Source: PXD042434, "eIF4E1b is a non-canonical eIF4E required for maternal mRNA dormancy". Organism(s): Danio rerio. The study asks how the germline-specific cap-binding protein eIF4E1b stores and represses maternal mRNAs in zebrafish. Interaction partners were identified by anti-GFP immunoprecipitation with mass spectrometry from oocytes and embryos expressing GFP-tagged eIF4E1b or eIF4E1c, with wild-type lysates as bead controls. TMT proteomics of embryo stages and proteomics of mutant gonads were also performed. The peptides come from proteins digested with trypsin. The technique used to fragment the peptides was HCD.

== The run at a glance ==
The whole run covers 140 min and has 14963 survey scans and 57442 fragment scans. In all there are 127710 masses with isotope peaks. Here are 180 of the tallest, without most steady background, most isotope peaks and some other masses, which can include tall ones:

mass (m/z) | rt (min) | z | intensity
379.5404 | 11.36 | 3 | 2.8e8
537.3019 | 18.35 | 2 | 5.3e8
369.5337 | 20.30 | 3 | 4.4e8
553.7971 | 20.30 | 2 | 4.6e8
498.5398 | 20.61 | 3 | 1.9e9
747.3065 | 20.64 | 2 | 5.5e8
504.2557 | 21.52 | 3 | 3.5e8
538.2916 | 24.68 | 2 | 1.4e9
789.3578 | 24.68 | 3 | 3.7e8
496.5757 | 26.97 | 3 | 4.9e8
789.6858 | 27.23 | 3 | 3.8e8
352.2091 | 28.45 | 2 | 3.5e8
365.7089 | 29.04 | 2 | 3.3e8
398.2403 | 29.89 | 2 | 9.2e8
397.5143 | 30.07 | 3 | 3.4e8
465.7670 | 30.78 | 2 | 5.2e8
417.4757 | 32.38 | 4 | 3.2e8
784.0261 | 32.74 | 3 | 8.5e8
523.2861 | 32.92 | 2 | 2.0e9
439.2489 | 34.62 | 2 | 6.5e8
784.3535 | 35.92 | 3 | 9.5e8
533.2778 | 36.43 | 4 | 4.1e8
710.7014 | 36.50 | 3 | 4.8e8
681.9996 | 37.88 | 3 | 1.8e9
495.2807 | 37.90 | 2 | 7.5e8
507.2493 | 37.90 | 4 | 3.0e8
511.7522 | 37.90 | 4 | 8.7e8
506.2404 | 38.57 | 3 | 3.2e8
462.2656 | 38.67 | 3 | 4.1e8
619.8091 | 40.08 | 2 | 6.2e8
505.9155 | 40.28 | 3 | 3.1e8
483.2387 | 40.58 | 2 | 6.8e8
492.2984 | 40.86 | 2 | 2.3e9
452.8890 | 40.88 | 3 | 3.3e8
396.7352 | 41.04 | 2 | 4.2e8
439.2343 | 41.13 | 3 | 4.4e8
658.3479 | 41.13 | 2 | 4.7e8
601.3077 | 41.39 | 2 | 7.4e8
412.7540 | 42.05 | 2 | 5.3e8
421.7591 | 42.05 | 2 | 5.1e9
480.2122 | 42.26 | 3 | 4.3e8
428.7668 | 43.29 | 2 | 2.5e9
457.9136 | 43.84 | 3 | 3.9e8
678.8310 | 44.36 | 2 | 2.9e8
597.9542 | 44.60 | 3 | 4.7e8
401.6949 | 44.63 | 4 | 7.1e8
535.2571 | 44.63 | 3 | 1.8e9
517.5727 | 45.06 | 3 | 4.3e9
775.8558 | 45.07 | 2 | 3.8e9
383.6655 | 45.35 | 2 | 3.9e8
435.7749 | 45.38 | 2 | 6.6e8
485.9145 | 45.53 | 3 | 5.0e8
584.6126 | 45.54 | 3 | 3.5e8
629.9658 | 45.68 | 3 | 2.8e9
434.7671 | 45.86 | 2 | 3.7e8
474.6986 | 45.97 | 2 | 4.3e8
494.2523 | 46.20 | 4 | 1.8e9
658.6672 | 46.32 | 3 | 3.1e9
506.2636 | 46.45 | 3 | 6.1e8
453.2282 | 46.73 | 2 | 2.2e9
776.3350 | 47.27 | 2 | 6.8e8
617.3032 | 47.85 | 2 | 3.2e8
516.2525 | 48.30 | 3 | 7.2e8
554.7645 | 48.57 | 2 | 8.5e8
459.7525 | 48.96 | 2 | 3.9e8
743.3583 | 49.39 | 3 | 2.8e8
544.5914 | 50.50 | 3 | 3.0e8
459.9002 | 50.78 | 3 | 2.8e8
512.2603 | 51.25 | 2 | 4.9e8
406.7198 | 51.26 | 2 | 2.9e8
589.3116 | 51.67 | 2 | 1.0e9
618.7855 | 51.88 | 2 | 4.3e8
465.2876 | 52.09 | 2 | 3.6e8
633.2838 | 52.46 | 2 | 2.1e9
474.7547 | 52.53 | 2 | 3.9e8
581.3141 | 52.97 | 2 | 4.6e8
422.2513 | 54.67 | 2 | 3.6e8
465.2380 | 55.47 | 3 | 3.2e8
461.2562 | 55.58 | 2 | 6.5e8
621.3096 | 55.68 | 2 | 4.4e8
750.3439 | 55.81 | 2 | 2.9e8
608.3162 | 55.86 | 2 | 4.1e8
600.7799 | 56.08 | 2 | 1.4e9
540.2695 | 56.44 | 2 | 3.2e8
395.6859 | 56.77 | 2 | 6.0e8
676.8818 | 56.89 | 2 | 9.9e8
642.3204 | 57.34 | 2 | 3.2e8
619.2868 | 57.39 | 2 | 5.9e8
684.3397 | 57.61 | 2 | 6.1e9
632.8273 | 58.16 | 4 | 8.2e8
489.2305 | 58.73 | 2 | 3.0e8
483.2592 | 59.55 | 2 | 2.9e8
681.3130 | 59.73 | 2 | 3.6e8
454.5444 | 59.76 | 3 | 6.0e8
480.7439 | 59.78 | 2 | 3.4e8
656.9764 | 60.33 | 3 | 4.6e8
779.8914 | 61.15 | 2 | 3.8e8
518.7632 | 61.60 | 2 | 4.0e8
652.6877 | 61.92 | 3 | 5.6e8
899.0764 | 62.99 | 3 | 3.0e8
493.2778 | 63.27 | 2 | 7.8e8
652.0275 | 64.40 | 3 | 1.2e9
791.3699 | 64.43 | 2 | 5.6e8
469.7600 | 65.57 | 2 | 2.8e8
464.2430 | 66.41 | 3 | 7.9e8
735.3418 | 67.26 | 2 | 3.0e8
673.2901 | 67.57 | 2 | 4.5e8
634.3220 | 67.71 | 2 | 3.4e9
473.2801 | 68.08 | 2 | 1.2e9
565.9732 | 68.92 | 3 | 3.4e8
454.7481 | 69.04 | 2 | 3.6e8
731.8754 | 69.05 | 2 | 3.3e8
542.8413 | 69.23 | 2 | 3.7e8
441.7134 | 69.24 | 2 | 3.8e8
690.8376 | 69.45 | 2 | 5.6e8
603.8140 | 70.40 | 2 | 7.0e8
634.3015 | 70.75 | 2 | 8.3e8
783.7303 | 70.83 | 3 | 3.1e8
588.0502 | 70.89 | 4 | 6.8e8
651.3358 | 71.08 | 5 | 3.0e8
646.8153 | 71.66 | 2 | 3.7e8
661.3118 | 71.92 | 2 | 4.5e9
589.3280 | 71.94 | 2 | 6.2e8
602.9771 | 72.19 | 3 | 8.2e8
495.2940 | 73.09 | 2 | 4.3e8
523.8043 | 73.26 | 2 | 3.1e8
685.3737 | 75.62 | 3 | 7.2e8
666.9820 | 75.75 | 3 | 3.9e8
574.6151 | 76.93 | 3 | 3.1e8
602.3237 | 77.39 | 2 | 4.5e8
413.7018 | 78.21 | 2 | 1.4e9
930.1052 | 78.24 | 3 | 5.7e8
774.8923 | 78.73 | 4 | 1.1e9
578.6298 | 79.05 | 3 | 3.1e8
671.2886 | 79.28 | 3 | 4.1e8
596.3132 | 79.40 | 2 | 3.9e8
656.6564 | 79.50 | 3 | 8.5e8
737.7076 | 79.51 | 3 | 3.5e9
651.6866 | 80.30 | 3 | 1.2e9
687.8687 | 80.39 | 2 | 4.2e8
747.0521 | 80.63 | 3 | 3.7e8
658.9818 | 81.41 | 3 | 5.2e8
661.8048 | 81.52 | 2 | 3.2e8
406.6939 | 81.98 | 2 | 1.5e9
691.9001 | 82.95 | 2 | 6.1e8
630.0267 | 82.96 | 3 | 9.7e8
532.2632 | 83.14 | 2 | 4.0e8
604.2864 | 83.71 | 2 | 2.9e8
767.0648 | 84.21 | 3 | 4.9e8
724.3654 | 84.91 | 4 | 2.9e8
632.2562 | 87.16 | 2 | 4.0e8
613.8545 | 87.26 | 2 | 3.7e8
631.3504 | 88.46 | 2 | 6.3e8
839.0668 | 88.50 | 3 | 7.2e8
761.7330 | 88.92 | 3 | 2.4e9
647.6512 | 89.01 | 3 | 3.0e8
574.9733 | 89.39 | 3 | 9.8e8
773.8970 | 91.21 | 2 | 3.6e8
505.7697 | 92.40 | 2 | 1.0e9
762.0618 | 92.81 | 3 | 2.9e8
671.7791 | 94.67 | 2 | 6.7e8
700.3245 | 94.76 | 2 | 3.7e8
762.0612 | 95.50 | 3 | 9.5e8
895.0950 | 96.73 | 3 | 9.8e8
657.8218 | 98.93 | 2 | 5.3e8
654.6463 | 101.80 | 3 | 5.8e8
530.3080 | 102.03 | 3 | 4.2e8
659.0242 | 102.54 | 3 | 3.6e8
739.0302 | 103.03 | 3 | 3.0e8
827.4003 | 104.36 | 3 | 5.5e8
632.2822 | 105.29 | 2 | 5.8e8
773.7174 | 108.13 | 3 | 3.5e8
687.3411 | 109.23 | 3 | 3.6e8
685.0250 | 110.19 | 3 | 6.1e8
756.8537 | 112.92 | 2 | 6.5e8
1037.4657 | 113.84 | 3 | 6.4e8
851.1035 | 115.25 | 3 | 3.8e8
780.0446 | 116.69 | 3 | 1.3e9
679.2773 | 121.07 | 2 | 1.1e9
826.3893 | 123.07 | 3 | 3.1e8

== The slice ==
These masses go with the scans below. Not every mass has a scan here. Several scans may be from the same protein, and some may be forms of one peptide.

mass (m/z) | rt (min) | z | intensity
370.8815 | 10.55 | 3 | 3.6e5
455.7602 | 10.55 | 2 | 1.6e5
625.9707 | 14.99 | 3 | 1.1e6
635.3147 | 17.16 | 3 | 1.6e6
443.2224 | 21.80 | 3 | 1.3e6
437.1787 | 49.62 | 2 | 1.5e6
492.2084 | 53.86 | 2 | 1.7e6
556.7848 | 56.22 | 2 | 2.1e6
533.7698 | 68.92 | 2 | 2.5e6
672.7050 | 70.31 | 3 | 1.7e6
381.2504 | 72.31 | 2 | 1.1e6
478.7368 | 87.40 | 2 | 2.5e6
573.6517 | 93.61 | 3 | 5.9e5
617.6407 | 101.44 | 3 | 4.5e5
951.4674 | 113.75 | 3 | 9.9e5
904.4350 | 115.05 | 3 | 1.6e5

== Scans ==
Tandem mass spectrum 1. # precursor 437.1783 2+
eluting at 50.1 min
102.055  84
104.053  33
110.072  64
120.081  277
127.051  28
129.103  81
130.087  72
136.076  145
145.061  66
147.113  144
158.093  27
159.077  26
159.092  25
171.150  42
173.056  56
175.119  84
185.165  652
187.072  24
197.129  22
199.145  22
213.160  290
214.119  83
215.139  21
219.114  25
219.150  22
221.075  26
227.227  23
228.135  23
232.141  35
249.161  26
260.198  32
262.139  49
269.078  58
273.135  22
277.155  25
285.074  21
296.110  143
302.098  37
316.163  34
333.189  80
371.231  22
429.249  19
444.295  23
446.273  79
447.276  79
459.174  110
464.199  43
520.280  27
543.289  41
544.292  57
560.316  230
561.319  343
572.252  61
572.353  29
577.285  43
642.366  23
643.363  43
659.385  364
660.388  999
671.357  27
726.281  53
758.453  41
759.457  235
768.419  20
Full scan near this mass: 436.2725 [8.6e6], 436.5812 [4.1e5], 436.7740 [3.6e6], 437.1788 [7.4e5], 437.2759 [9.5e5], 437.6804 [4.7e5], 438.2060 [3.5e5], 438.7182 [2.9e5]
Annotation:
y1 +K	147.113
y2 +C[+45.9877]	296.110
y3 +Y	459.174
b2 +DG	173.056
b3 +E	302.098
y1-H2O	129.103
y1-NH3	130.087
a2	145.061
imm E	102.055
imm Y	136.076
Matches: {"DGEIYC[+45.9877]K": 0.90}
From: Cysteine and glycine-rich protein 1a isoform X1 (csrp1a, A0AC58IJ49)
Probably co-isolated: IVVNLTGR [z=2] - y1 175.119, b2 213.160, y2 232.141, y3 333.189, y4 446.273, y5 560.316, y6 659.385, y7 758.453

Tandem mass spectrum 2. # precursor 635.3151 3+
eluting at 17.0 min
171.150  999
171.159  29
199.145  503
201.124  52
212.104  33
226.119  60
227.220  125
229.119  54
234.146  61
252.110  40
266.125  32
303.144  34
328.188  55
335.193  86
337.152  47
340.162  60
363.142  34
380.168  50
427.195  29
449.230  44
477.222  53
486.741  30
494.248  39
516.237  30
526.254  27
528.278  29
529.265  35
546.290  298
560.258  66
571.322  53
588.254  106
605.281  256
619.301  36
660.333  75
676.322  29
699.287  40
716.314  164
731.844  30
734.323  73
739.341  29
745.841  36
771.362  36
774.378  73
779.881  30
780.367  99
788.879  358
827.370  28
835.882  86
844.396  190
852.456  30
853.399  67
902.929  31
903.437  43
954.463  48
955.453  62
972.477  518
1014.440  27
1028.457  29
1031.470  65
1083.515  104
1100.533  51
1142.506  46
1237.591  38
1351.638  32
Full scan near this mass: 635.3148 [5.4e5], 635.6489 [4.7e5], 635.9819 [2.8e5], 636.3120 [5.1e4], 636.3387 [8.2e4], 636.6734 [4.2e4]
Annotation:
y2 +SK	234.146
y3 +T	335.193
y5 +PN	546.290
y6 +N	660.333
y7 +N	774.378
y9 +PT	972.477
y9²⁺	486.741
y10 +Q	1100.533
y11 +H	1237.591
y11²⁺	619.301
y12 +N	1351.638
y12²⁺	676.322
y14²⁺ +PQ	788.879
y14³⁺	526.254
y15²⁺ +E	853.399
y16²⁺ +V	902.929
b2 +VV	199.145
b3 +E	328.188
y5-H2O	528.278
y5-NH3	529.265
y9-H2O	954.463
y9-NH3	955.453
y10-NH3	1083.515
y13-NH3²⁺	731.844
y14-NH3²⁺	780.367
y15-H2O²⁺	844.396
a2	171.150
int. VE-CO	201.124
int. NP	212.104
int. PQ	226.119
int. VE	229.119
int. NH	252.110
int. HQ	266.125
int. PQN	340.162
int. QNH	380.168
int. PTNN	427.195
int. PQNH	477.222
int. PQNHQ	605.281
y16²⁺ M+1	903.437
Matches: {"VVEPQNHQPTNNPNTSK": 0.99}
From: a variant or close relative of Cysteine and glycine-rich protein 1a isoform X1 (csrp1a, A0AC58IJ49)

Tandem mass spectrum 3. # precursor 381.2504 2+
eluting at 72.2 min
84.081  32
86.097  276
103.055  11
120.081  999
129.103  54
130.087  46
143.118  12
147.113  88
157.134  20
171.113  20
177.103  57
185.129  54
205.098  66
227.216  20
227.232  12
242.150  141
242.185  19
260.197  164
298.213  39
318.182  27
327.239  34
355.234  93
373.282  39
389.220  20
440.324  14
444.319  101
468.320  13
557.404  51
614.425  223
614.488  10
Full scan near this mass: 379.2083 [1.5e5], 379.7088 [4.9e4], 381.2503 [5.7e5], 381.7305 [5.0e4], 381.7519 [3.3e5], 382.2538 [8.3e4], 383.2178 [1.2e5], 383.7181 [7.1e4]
Annotation:
y1 +K	147.113
y2 +L	260.197
y3 +I	373.282
y4 +A	444.319
y5 +I	557.404
y6 +G	614.425
b2 +FG	205.098
b3 +I	318.182
b4 +A	389.220
y1-H2O	129.103
y1-NH3	130.087
y2-H2O	242.185
a2	177.103
int. GI-CO	143.118
int. IA-CO	157.134
int. GI	171.113
int. IA	185.129
int. GIA	242.150
int. IAI	298.213
int. GIAI	355.234
imm K-NH3	84.081
imm L/I	86.097
imm F	120.081
Matches: {"FGIAILK": 0.99}
From: Integrin alpha-2 isoform X1 (LOC100333484, A0A8M9PTU0)

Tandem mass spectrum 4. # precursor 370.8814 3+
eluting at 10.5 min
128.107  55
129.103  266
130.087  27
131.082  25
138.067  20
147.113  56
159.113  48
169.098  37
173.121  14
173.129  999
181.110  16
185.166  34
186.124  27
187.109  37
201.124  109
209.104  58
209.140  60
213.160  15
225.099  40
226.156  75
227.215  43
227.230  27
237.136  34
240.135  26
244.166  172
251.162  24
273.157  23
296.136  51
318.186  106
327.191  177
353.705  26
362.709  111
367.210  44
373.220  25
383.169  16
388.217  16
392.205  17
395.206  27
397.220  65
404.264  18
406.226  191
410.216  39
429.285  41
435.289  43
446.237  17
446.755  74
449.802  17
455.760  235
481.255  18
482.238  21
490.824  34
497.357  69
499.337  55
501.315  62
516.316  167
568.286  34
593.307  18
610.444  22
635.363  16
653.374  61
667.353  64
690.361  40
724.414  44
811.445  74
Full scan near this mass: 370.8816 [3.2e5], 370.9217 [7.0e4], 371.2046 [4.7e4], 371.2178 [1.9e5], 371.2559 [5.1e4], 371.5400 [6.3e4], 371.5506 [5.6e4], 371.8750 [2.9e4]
Annotation:
y1 +K	147.113
y2 +P	244.166
y4 +GK	429.285
y5 +S	516.316
y6 +H	653.374
y6²⁺	327.191
y7 +A	724.414
y7²⁺	362.709
y8 +S	811.445
y8²⁺	406.226
y9²⁺ +V	455.760
b2 +SI	201.124
y1-H2O	129.103
y1-NH3	130.087
y2-H2O	226.156
y6-H2O	635.363
y6-H2O²⁺	318.186
y7-H2O²⁺	353.705
y8-H2O²⁺	397.220
y9-H2O²⁺	446.755
a2	173.129
int. VS-CO	159.113
int. VS-H2O	169.098
int. AH-CO	181.110
int. IV-CO	185.166
int. GK	186.124
int. VS	187.109
int. AH	209.104
int. IV	213.160
int. HS	225.099
int. SGK	273.157
int. SAH	296.136
int. SAHS	383.169
int. VSAH	395.206
int. HSGK	410.216
Matches: {"SIVSAHSGKPK": 0.99}
From: Elongin A, like isoform X1 (eloal, A0AB32T3J1)

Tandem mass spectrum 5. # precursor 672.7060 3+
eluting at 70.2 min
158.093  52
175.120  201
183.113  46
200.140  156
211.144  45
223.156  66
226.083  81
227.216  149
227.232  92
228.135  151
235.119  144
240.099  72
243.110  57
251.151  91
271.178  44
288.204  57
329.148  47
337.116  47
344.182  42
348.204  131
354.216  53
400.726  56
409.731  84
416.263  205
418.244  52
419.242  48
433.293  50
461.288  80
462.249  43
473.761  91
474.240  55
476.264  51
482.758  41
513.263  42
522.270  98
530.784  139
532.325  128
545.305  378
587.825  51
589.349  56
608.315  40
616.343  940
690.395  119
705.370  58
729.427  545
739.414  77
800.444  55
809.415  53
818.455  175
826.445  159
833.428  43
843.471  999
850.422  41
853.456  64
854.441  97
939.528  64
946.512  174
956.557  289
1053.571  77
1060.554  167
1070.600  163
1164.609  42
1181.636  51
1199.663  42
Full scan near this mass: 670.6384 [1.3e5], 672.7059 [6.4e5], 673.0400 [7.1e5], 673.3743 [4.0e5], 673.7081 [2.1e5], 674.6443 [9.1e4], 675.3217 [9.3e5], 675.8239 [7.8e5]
Annotation:
y1 +R	175.120
y2 +I	288.204
y3 +Q	416.263
y4 +E	545.305
y5 +A	616.343
y6 +L	729.427
y7 +N	843.471
y8 +L	956.557
y9 +N	1070.600
b2 +LP	211.144
b3 +H	348.204
b4 +L	461.288
b5 +A	532.325
b6 +G	589.349
b7 +T	690.395
b8 +Q	818.455
b8²⁺	409.731
b9 +Q	946.512
b9²⁺	473.761
b10 +N	1060.554
b10²⁺	530.784
y1-NH3	158.093
y2-NH3	271.178
y7-NH3	826.445
y8-NH3	939.528
y9-NH3	1053.571
y10-NH3	1181.636
b8-H2O	800.444
b8-H2O²⁺	400.726
b10-NH3²⁺	522.270
a4	433.293
int. NL-CO	200.140
int. HL-CO	223.156
int. NL	228.135
int. PH	235.119
int. QN	243.110
int. HL	251.151
int. AEQ	329.148
int. PHLA	419.242
int. PHLAG	476.264
Matches: {"LPHLAGTQQNLNLAEQIR": 0.99}
From: Glutamate carboxypeptidase 2 (naalad2, Q7ZUD9)

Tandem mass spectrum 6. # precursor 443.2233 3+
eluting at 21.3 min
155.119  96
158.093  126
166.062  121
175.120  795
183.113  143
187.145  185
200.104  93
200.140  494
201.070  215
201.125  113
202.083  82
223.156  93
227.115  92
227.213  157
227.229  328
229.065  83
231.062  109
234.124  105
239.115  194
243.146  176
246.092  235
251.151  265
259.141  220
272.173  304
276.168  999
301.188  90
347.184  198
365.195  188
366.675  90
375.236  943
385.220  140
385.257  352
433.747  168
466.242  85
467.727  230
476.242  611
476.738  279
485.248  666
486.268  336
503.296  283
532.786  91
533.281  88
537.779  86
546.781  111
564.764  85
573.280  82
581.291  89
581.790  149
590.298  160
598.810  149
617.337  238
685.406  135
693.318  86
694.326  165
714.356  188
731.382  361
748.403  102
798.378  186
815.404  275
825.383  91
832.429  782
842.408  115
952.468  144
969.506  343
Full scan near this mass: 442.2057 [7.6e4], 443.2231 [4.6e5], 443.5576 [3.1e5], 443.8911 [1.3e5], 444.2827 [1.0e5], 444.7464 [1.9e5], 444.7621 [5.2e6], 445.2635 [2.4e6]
Annotation:
y1 +R	175.120
y2 +T	276.168
y3 +V	375.236
y4 +Q	503.296
y5 +N	617.337
y6 +N	731.382
y7 +T	832.429
y8²⁺ +H	485.248
y10²⁺ +NI	598.810
b2 +MN	246.092
y1-NH3	158.093
y2-NH3	259.141
y4-NH3	486.268
y4-H2O²⁺	243.146
y6-NH3	714.356
y7-NH3	815.404
y8-NH3	952.468
y8-H2O²⁺	476.242
y8-NH3²⁺	476.738
y9-H2O²⁺	532.786
y9-NH3²⁺	533.281
y10-NH3²⁺	590.298
b2-NH3	229.065
b6-H2O	693.318
int. VT-H2O	183.113
int. VT	201.125
int. IH-CO	223.156
int. HT	239.115
int. IH	251.151
int. NIH	365.195
int. NIHT	466.242
Matches: {"MNIHTNNQVTR": 0.99}
From: Glutamate carboxypeptidase 2 (naalad2, Q7ZUD9)

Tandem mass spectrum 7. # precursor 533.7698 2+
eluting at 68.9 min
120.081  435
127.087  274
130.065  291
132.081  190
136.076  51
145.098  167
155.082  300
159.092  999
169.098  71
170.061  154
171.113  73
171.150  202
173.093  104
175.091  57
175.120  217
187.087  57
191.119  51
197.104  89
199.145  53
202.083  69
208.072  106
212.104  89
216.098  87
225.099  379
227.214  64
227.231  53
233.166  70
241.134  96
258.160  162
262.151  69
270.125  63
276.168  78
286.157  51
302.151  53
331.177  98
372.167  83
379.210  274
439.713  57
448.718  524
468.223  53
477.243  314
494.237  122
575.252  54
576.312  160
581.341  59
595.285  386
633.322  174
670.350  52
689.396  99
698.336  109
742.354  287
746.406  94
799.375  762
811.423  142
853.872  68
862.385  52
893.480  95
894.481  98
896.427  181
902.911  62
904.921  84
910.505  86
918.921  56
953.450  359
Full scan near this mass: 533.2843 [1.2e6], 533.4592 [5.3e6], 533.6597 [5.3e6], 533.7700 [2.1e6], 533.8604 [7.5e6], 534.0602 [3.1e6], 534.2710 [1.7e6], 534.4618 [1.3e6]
Annotation:
y1 +R	175.120
y3 +GF	379.210
y4 +D	494.237
y5 +T	595.285
y6 +F	742.354
y7 +G	799.375
y8 +P	896.427
y8²⁺	448.718
y9 +G	953.450
b2 +IG	171.113
y8-H2O²⁺	439.713
y9-H2O²⁺	468.223
int. GPG	212.104
int. PGF	302.151
int. PGFTDG	575.252
imm F	120.081
Matches: {"IGPGFTDGFR": 0.99}
From: Glutamate carboxypeptidase 2 (naalad2, Q7ZUD9)
Probably co-isolated: KPDIDEIVLVGGSTR [z=3] - y2 276.168, y5 477.243, y6 576.312, y7 689.396, b6 698.336, b7 811.423

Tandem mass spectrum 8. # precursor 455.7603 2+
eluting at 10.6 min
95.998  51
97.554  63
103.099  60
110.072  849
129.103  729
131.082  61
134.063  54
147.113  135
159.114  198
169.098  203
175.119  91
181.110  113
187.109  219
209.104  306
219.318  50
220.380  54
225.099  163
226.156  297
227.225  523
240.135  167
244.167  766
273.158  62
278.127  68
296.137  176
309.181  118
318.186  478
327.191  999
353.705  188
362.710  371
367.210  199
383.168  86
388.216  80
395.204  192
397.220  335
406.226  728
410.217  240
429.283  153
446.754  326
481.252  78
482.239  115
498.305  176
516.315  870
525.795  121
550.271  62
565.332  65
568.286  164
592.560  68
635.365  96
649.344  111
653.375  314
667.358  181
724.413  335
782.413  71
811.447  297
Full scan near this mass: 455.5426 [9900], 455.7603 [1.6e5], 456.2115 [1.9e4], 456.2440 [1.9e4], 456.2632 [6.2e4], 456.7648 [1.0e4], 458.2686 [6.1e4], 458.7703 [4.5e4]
Against scan 4, the neutral mass is about 200.12 Da lighter. The two peak together, so the shorter may have broken off the longer in the ion source. The peaks in common include that scan's y4, y5, y6, y6²⁺, y7, y7²⁺, y8 and y8²⁺.
Annotation:
y1 +K	147.113
y2 +P	244.167
y4 +GK	429.283
y5 +S	516.315
y6 +H	653.375
y6²⁺	327.191
y7 +A	724.413
y7²⁺	362.710
y8 +S	811.447
y8²⁺	406.226
b2 +VS	187.109
b4 +AH	395.204
b5 +S	482.239
b7 +GK	667.358
y1-H2O	129.103
y2-H2O	226.156
y5-H2O	498.305
y6-H2O	635.365
y6-H2O²⁺	318.186
y7-H2O²⁺	353.705
y8-H2O²⁺	397.220
b2-H2O	169.098
b3-H2O	240.135
b7-H2O	649.344
a2	159.114
a4	367.210
prec-H2O²⁺	446.754
int. AH-CO	181.110
int. AH	209.104
int. HS	225.099
int. SGK	273.158
int. SAH-H2O	278.127
int. SAH	296.137
int. SAHS	383.168
int. HSGK	410.217
imm H	110.072
Matches: {"VSAHSGKPK": 0.99}
From: Elongin A, like isoform X1 (eloal, A0AB32T3J1)

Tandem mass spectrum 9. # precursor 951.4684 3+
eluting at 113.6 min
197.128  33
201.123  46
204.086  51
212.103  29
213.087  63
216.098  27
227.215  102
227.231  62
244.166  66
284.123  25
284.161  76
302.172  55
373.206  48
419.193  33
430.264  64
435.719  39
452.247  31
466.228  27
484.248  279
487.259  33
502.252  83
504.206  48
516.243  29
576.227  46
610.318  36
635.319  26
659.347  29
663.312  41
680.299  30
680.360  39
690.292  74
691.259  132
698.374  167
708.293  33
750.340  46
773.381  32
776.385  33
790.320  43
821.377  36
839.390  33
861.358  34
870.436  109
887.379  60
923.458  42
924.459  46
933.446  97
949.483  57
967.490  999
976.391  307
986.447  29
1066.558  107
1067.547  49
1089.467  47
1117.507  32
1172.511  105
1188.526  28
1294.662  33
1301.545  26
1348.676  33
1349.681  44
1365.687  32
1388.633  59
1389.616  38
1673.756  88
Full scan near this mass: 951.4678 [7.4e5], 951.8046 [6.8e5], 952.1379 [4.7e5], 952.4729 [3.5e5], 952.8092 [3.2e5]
Annotation:
y4	452.247
y6 +SA	610.318
y7 +Y	773.381
y8 +P	870.436
y8²⁺	435.719
y9 +P	967.490
y9²⁺	484.248
y10 +V	1066.558
y12 +DI	1294.662
y13 +A	1365.687
b3 +TSL	302.172
b4 +A	373.206
b5 +E	502.252
b7 +PV	698.374
b9 +PE	924.459
b13	1388.633
b16 +VAD	1673.756
y2-NH3	201.123
y9-H2O	949.483
y13-NH3	1348.676
b3-H2O	284.161
b7-H2O	680.360
int. PV	197.128
int. PEG	284.123
int. PYSA	419.193
int. PPYSA	516.243
int. PEGYE	576.227
int. PPYSAF	663.312
int. PEGYED	691.259
y13-NH3 M+1	1349.681
Matches: {"TSLAEPVPEGYEDVADIVPPYSAFSAK": 0.99}
From: Glutamate carboxypeptidase 2 (naalad2, Q7ZUD9)

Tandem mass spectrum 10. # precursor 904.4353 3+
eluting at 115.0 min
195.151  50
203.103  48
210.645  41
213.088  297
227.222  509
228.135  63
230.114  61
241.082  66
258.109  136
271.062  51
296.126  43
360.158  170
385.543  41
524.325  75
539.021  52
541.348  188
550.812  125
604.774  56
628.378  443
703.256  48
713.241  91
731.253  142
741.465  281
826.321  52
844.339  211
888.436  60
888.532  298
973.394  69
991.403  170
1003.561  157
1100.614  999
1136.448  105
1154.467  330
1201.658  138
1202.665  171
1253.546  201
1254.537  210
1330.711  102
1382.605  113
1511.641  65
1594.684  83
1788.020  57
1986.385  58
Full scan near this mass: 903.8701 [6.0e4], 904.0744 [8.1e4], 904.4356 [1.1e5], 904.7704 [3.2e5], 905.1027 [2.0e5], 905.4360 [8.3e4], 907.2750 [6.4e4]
Annotation:
y5	541.348
y6 +S	628.378
y7 +I	741.465
y8 +F	888.532
y9 +D	1003.561
y10 +P	1100.614
y10²⁺	550.812
y11 +T	1201.658
y12 +E	1330.711
b6	731.253
b7 +I	844.339
b8 +F	991.403
b9 +Y	1154.467
b10 +V	1253.546
y5-NH3	524.325
b2-H2O	213.088
b6-H2O	713.241
b7-H2O	826.321
b8-H2O	973.394
b9-H2O	1136.448
b13-NH3	1594.684
a2	203.103
a6	703.256
int. VQ	228.135
int. QE-CO	230.114
int. QE	258.109
int. PDF	360.158
y11 M+1	1202.665
Matches: {"ETC[+45.9877]VDHIFYVQETPDFISPVGLR": 0.90}
From: Integrin alpha-2 isoform X1 (LOC100333484, A0A8M9PTU0)

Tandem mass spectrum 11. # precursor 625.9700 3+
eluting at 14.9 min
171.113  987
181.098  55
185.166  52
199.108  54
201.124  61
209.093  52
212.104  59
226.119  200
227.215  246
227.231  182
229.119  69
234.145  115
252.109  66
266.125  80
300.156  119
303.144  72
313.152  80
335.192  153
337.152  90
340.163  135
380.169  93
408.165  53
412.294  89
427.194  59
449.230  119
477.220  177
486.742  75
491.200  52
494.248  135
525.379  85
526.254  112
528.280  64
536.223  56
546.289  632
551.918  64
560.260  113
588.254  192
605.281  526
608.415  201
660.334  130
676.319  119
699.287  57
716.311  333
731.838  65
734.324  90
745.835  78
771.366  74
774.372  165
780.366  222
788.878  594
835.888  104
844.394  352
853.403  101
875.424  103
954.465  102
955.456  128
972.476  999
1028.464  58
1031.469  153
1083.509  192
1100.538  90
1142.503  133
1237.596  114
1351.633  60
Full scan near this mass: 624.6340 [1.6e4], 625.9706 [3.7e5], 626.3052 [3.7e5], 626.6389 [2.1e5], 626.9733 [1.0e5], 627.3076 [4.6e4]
Annotation:
y2 +SK	234.145
y3 +T	335.192
y5 +PN	546.289
y6 +N	660.334
y7 +N	774.372
y8 +T	875.424
y9 +P	972.476
y9²⁺	486.742
y10 +Q	1100.538
y11 +H	1237.596
y12 +N	1351.633
y12²⁺	676.319
y14²⁺ +PQ	788.878
y14³⁺	526.254
y15²⁺ +E	853.403
b2 +AV	171.113
b3 +E	300.156
b14²⁺	771.366
y5-H2O	528.280
y9-H2O	954.465
y9-NH3	955.456
y10-NH3	1083.509
y13-NH3²⁺	731.838
y14-NH3²⁺	780.366
y15-H2O²⁺	844.394
int. PT-H2O	181.098
int. PT	199.108
int. VE-CO	201.124
int. NP	212.104
int. PQ	226.119
int. VE	229.119
int. NH	252.109
int. HQ	266.125
int. PTN	313.152
int. PQN	340.163
int. QNH	380.169
int. PTNN	427.194
int. PQNH	477.220
int. PQNHQ	605.281
Matches: {"AVEPQNHQPTNNPNTSK": 0.99}
From: Cysteine and glycine-rich protein 1a isoform X1 (csrp1a, A0AC58IJ49)

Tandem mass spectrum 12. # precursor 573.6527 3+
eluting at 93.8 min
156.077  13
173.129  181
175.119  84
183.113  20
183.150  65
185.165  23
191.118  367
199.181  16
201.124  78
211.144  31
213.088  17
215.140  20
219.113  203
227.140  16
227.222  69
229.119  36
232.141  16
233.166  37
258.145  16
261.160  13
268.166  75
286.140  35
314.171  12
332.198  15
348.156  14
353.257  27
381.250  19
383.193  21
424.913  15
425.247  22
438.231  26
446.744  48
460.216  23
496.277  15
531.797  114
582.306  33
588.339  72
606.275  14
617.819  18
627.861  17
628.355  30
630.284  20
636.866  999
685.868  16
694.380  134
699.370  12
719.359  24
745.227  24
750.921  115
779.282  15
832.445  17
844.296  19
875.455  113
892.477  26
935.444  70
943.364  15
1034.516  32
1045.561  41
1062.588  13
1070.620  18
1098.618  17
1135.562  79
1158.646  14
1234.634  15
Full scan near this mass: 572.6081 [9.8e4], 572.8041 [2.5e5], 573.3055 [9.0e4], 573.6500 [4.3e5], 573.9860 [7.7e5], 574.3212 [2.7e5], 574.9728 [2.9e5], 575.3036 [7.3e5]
Annotation:
y1 +R	175.119
y4 +PFY	582.306
y7 +PGR	892.477
y7²⁺	446.744
y9 +GL	1062.588
y9²⁺	531.797
y10²⁺ +L	588.339
y11²⁺ +P	636.866
y12²⁺ +D	694.380
y13²⁺ +I	750.921
b2 +AF	219.113
b3 +I	332.198
y7-NH3	875.455
y7-NH3²⁺	438.231
y9-NH3	1045.561
y10-NH3	1158.646
y11-NH3²⁺	628.355
y12-NH3²⁺	685.868
a2	191.118
int. PL-CO	183.150
int. ID-CO	201.124
int. PL	211.144
int. DP	213.088
int. ID	229.119
int. FI-CO	233.166
int. FI	261.160
int. PLG	268.166
int. PLGL	381.250
int. DPLG	383.193
Matches: {"AFIDPLGLPGRPFYR": 0.99}
From: Glutamate carboxypeptidase 2 (naalad2, Q7ZUD9)

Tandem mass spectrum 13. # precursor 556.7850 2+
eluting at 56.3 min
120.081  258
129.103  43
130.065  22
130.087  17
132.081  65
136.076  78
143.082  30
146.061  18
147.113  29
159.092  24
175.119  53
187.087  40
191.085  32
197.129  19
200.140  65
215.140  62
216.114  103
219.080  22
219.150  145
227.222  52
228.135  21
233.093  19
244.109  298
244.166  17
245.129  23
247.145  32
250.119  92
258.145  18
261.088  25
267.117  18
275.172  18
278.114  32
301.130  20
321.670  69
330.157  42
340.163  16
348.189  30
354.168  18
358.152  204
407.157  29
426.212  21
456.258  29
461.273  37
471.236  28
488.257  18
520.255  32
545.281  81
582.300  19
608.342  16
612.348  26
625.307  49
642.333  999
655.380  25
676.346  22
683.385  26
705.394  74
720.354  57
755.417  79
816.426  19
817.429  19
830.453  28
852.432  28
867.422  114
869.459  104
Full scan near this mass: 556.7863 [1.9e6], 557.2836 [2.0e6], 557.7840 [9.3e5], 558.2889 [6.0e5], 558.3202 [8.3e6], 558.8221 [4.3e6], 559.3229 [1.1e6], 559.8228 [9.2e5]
Annotation:
y1 +R	175.119
y5	488.257
y6 +G	545.281
y7 +P	642.333
y7²⁺	321.670
y8 +L	755.417
y9 +N	869.459
b2 +GW	244.109
b3 +N	358.152
b4 +L	471.236
b6 +PG	625.307
y9-NH3	852.432
a2	216.114
a3	330.157
int. NL-CO	200.140
int. NL	228.135
int. WN	301.130
int. PGGGA	340.163
imm W	159.092
Matches: {"GWNLPGGGAQR": 0.99}
From: Glutamate carboxypeptidase 2 (naalad2, Q7ZUD9)

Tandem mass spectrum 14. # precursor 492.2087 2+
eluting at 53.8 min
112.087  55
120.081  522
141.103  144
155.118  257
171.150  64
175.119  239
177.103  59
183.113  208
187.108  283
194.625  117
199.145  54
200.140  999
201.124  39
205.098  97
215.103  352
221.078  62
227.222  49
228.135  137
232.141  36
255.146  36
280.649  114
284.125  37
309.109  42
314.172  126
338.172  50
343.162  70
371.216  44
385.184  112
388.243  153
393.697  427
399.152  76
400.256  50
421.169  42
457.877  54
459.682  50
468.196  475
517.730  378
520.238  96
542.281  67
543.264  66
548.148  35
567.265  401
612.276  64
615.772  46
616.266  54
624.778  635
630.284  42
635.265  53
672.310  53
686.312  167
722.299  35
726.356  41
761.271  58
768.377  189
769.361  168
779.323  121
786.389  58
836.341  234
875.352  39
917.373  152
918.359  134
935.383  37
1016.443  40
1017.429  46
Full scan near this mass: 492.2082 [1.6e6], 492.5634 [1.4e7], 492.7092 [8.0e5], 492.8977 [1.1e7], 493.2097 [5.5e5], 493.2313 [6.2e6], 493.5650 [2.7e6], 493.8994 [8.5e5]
Annotation:
y1 +R	175.119
y3 +C[+45.9877]P	421.169
y4 +V	520.238
y5 +D	635.265
y6 +S	722.299
y7 +G	779.323
y8 +G	836.341
b2 +FG	205.098
y2-NH3	255.146
a2	177.103
imm R-NH3	112.087
imm F	120.081
Matches: {"FGGSDVC[+45.9877]PR": 0.90}
From: Cysteine and glycine-rich protein 1a isoform X1 (csrp1a, A0AC58IJ49)

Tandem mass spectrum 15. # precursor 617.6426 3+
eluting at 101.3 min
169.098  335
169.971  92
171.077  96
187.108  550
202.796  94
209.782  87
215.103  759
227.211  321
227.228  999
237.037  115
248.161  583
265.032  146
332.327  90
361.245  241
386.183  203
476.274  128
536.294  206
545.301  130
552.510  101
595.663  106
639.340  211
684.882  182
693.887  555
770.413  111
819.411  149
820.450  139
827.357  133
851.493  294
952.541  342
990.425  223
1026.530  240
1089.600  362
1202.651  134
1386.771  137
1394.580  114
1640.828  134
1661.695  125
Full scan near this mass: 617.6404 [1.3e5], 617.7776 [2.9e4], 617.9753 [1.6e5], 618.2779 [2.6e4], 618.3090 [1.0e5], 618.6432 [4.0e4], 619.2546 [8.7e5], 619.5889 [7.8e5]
Annotation:
y2 +TK	248.161
y3 +I	361.245
y4 +D	476.274
y5 +Y	639.340
y7 +LV	851.493
y8 +T	952.541
y9 +H	1089.600
y9²⁺	545.301
y12 +PSL	1386.771
y12²⁺	693.887
b2 +VD	215.103
y9-H2O²⁺	536.294
y12-H2O²⁺	684.882
a2	187.108
int. DC[+45.9877]-CO	237.037
int. DC[+45.9877]	265.032
Matches: {"VDC[+45.9877]TPSLHTLVYDITK": 0.90}
From: Glutamate carboxypeptidase 2 (naalad2, Q7ZUD9)

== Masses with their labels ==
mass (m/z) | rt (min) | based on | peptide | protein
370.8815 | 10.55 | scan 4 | SIVSAHSGKPK | eloal
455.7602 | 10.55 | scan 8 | VSAHSGKPK | eloal
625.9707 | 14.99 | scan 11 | AVEPQNHQPTNNPNTSK | csrp1a
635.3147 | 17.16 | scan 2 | VVEPQNHQPTNNPNTSK | a variant or close relative of csrp1a
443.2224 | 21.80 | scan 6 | MNIHTNNQVTR | naalad2
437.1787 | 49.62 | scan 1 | DGEIYC[+45.9877]K | csrp1a
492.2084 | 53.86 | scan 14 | FGGSDVC[+45.9877]PR | csrp1a
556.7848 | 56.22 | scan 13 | GWNLPGGGAQR | naalad2
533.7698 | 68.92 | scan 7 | IGPGFTDGFR | naalad2
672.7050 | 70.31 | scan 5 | LPHLAGTQQNLNLAEQIR | naalad2
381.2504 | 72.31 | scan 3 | FGIAILK | Integrin alpha-2 isoform X1 (A0A8M9PTU0)
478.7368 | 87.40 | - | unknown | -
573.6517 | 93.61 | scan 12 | AFIDPLGLPGRPFYR | naalad2
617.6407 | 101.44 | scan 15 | VDC[+45.9877]TPSLHTLVYDITK | naalad2
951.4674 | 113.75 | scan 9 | TSLAEPVPEGYEDVADIVPPYSAFSAK | naalad2
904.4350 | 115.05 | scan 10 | ETC[+45.9877]VDHIFYVQETPDFISPVGLR | Integrin alpha-2 isoform X1 (A0A8M9PTU0)

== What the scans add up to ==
- Scans 1, 2, 11 and 14: 4 peptides of Cysteine and glycine-rich protein 1a isoform X1 (csrp1a, A0AC58IJ49) or of its close relatives.
- Scans 3 and 10: 2 peptides of Integrin alpha-2 isoform X1 (LOC100333484, A0A8M9PTU0). These scans cover residues 300-306 and 727-749 of its 1176 residues.
- Scans 4 and 8: 2 peptides of Elongin A, like isoform X1 (eloal, A0AB32T3J1). These scans cover residues 480-490 of its 587 residues.
- Scans 5, 6, 7, 9, 12, 13 and 15: 7 peptides of Glutamate carboxypeptidase 2 (naalad2, Q7ZUD9). These scans cover residues 68-85, 129-155, 233-243, 316-325, 331-341, 451-466 and 660-674 of its 745 residues.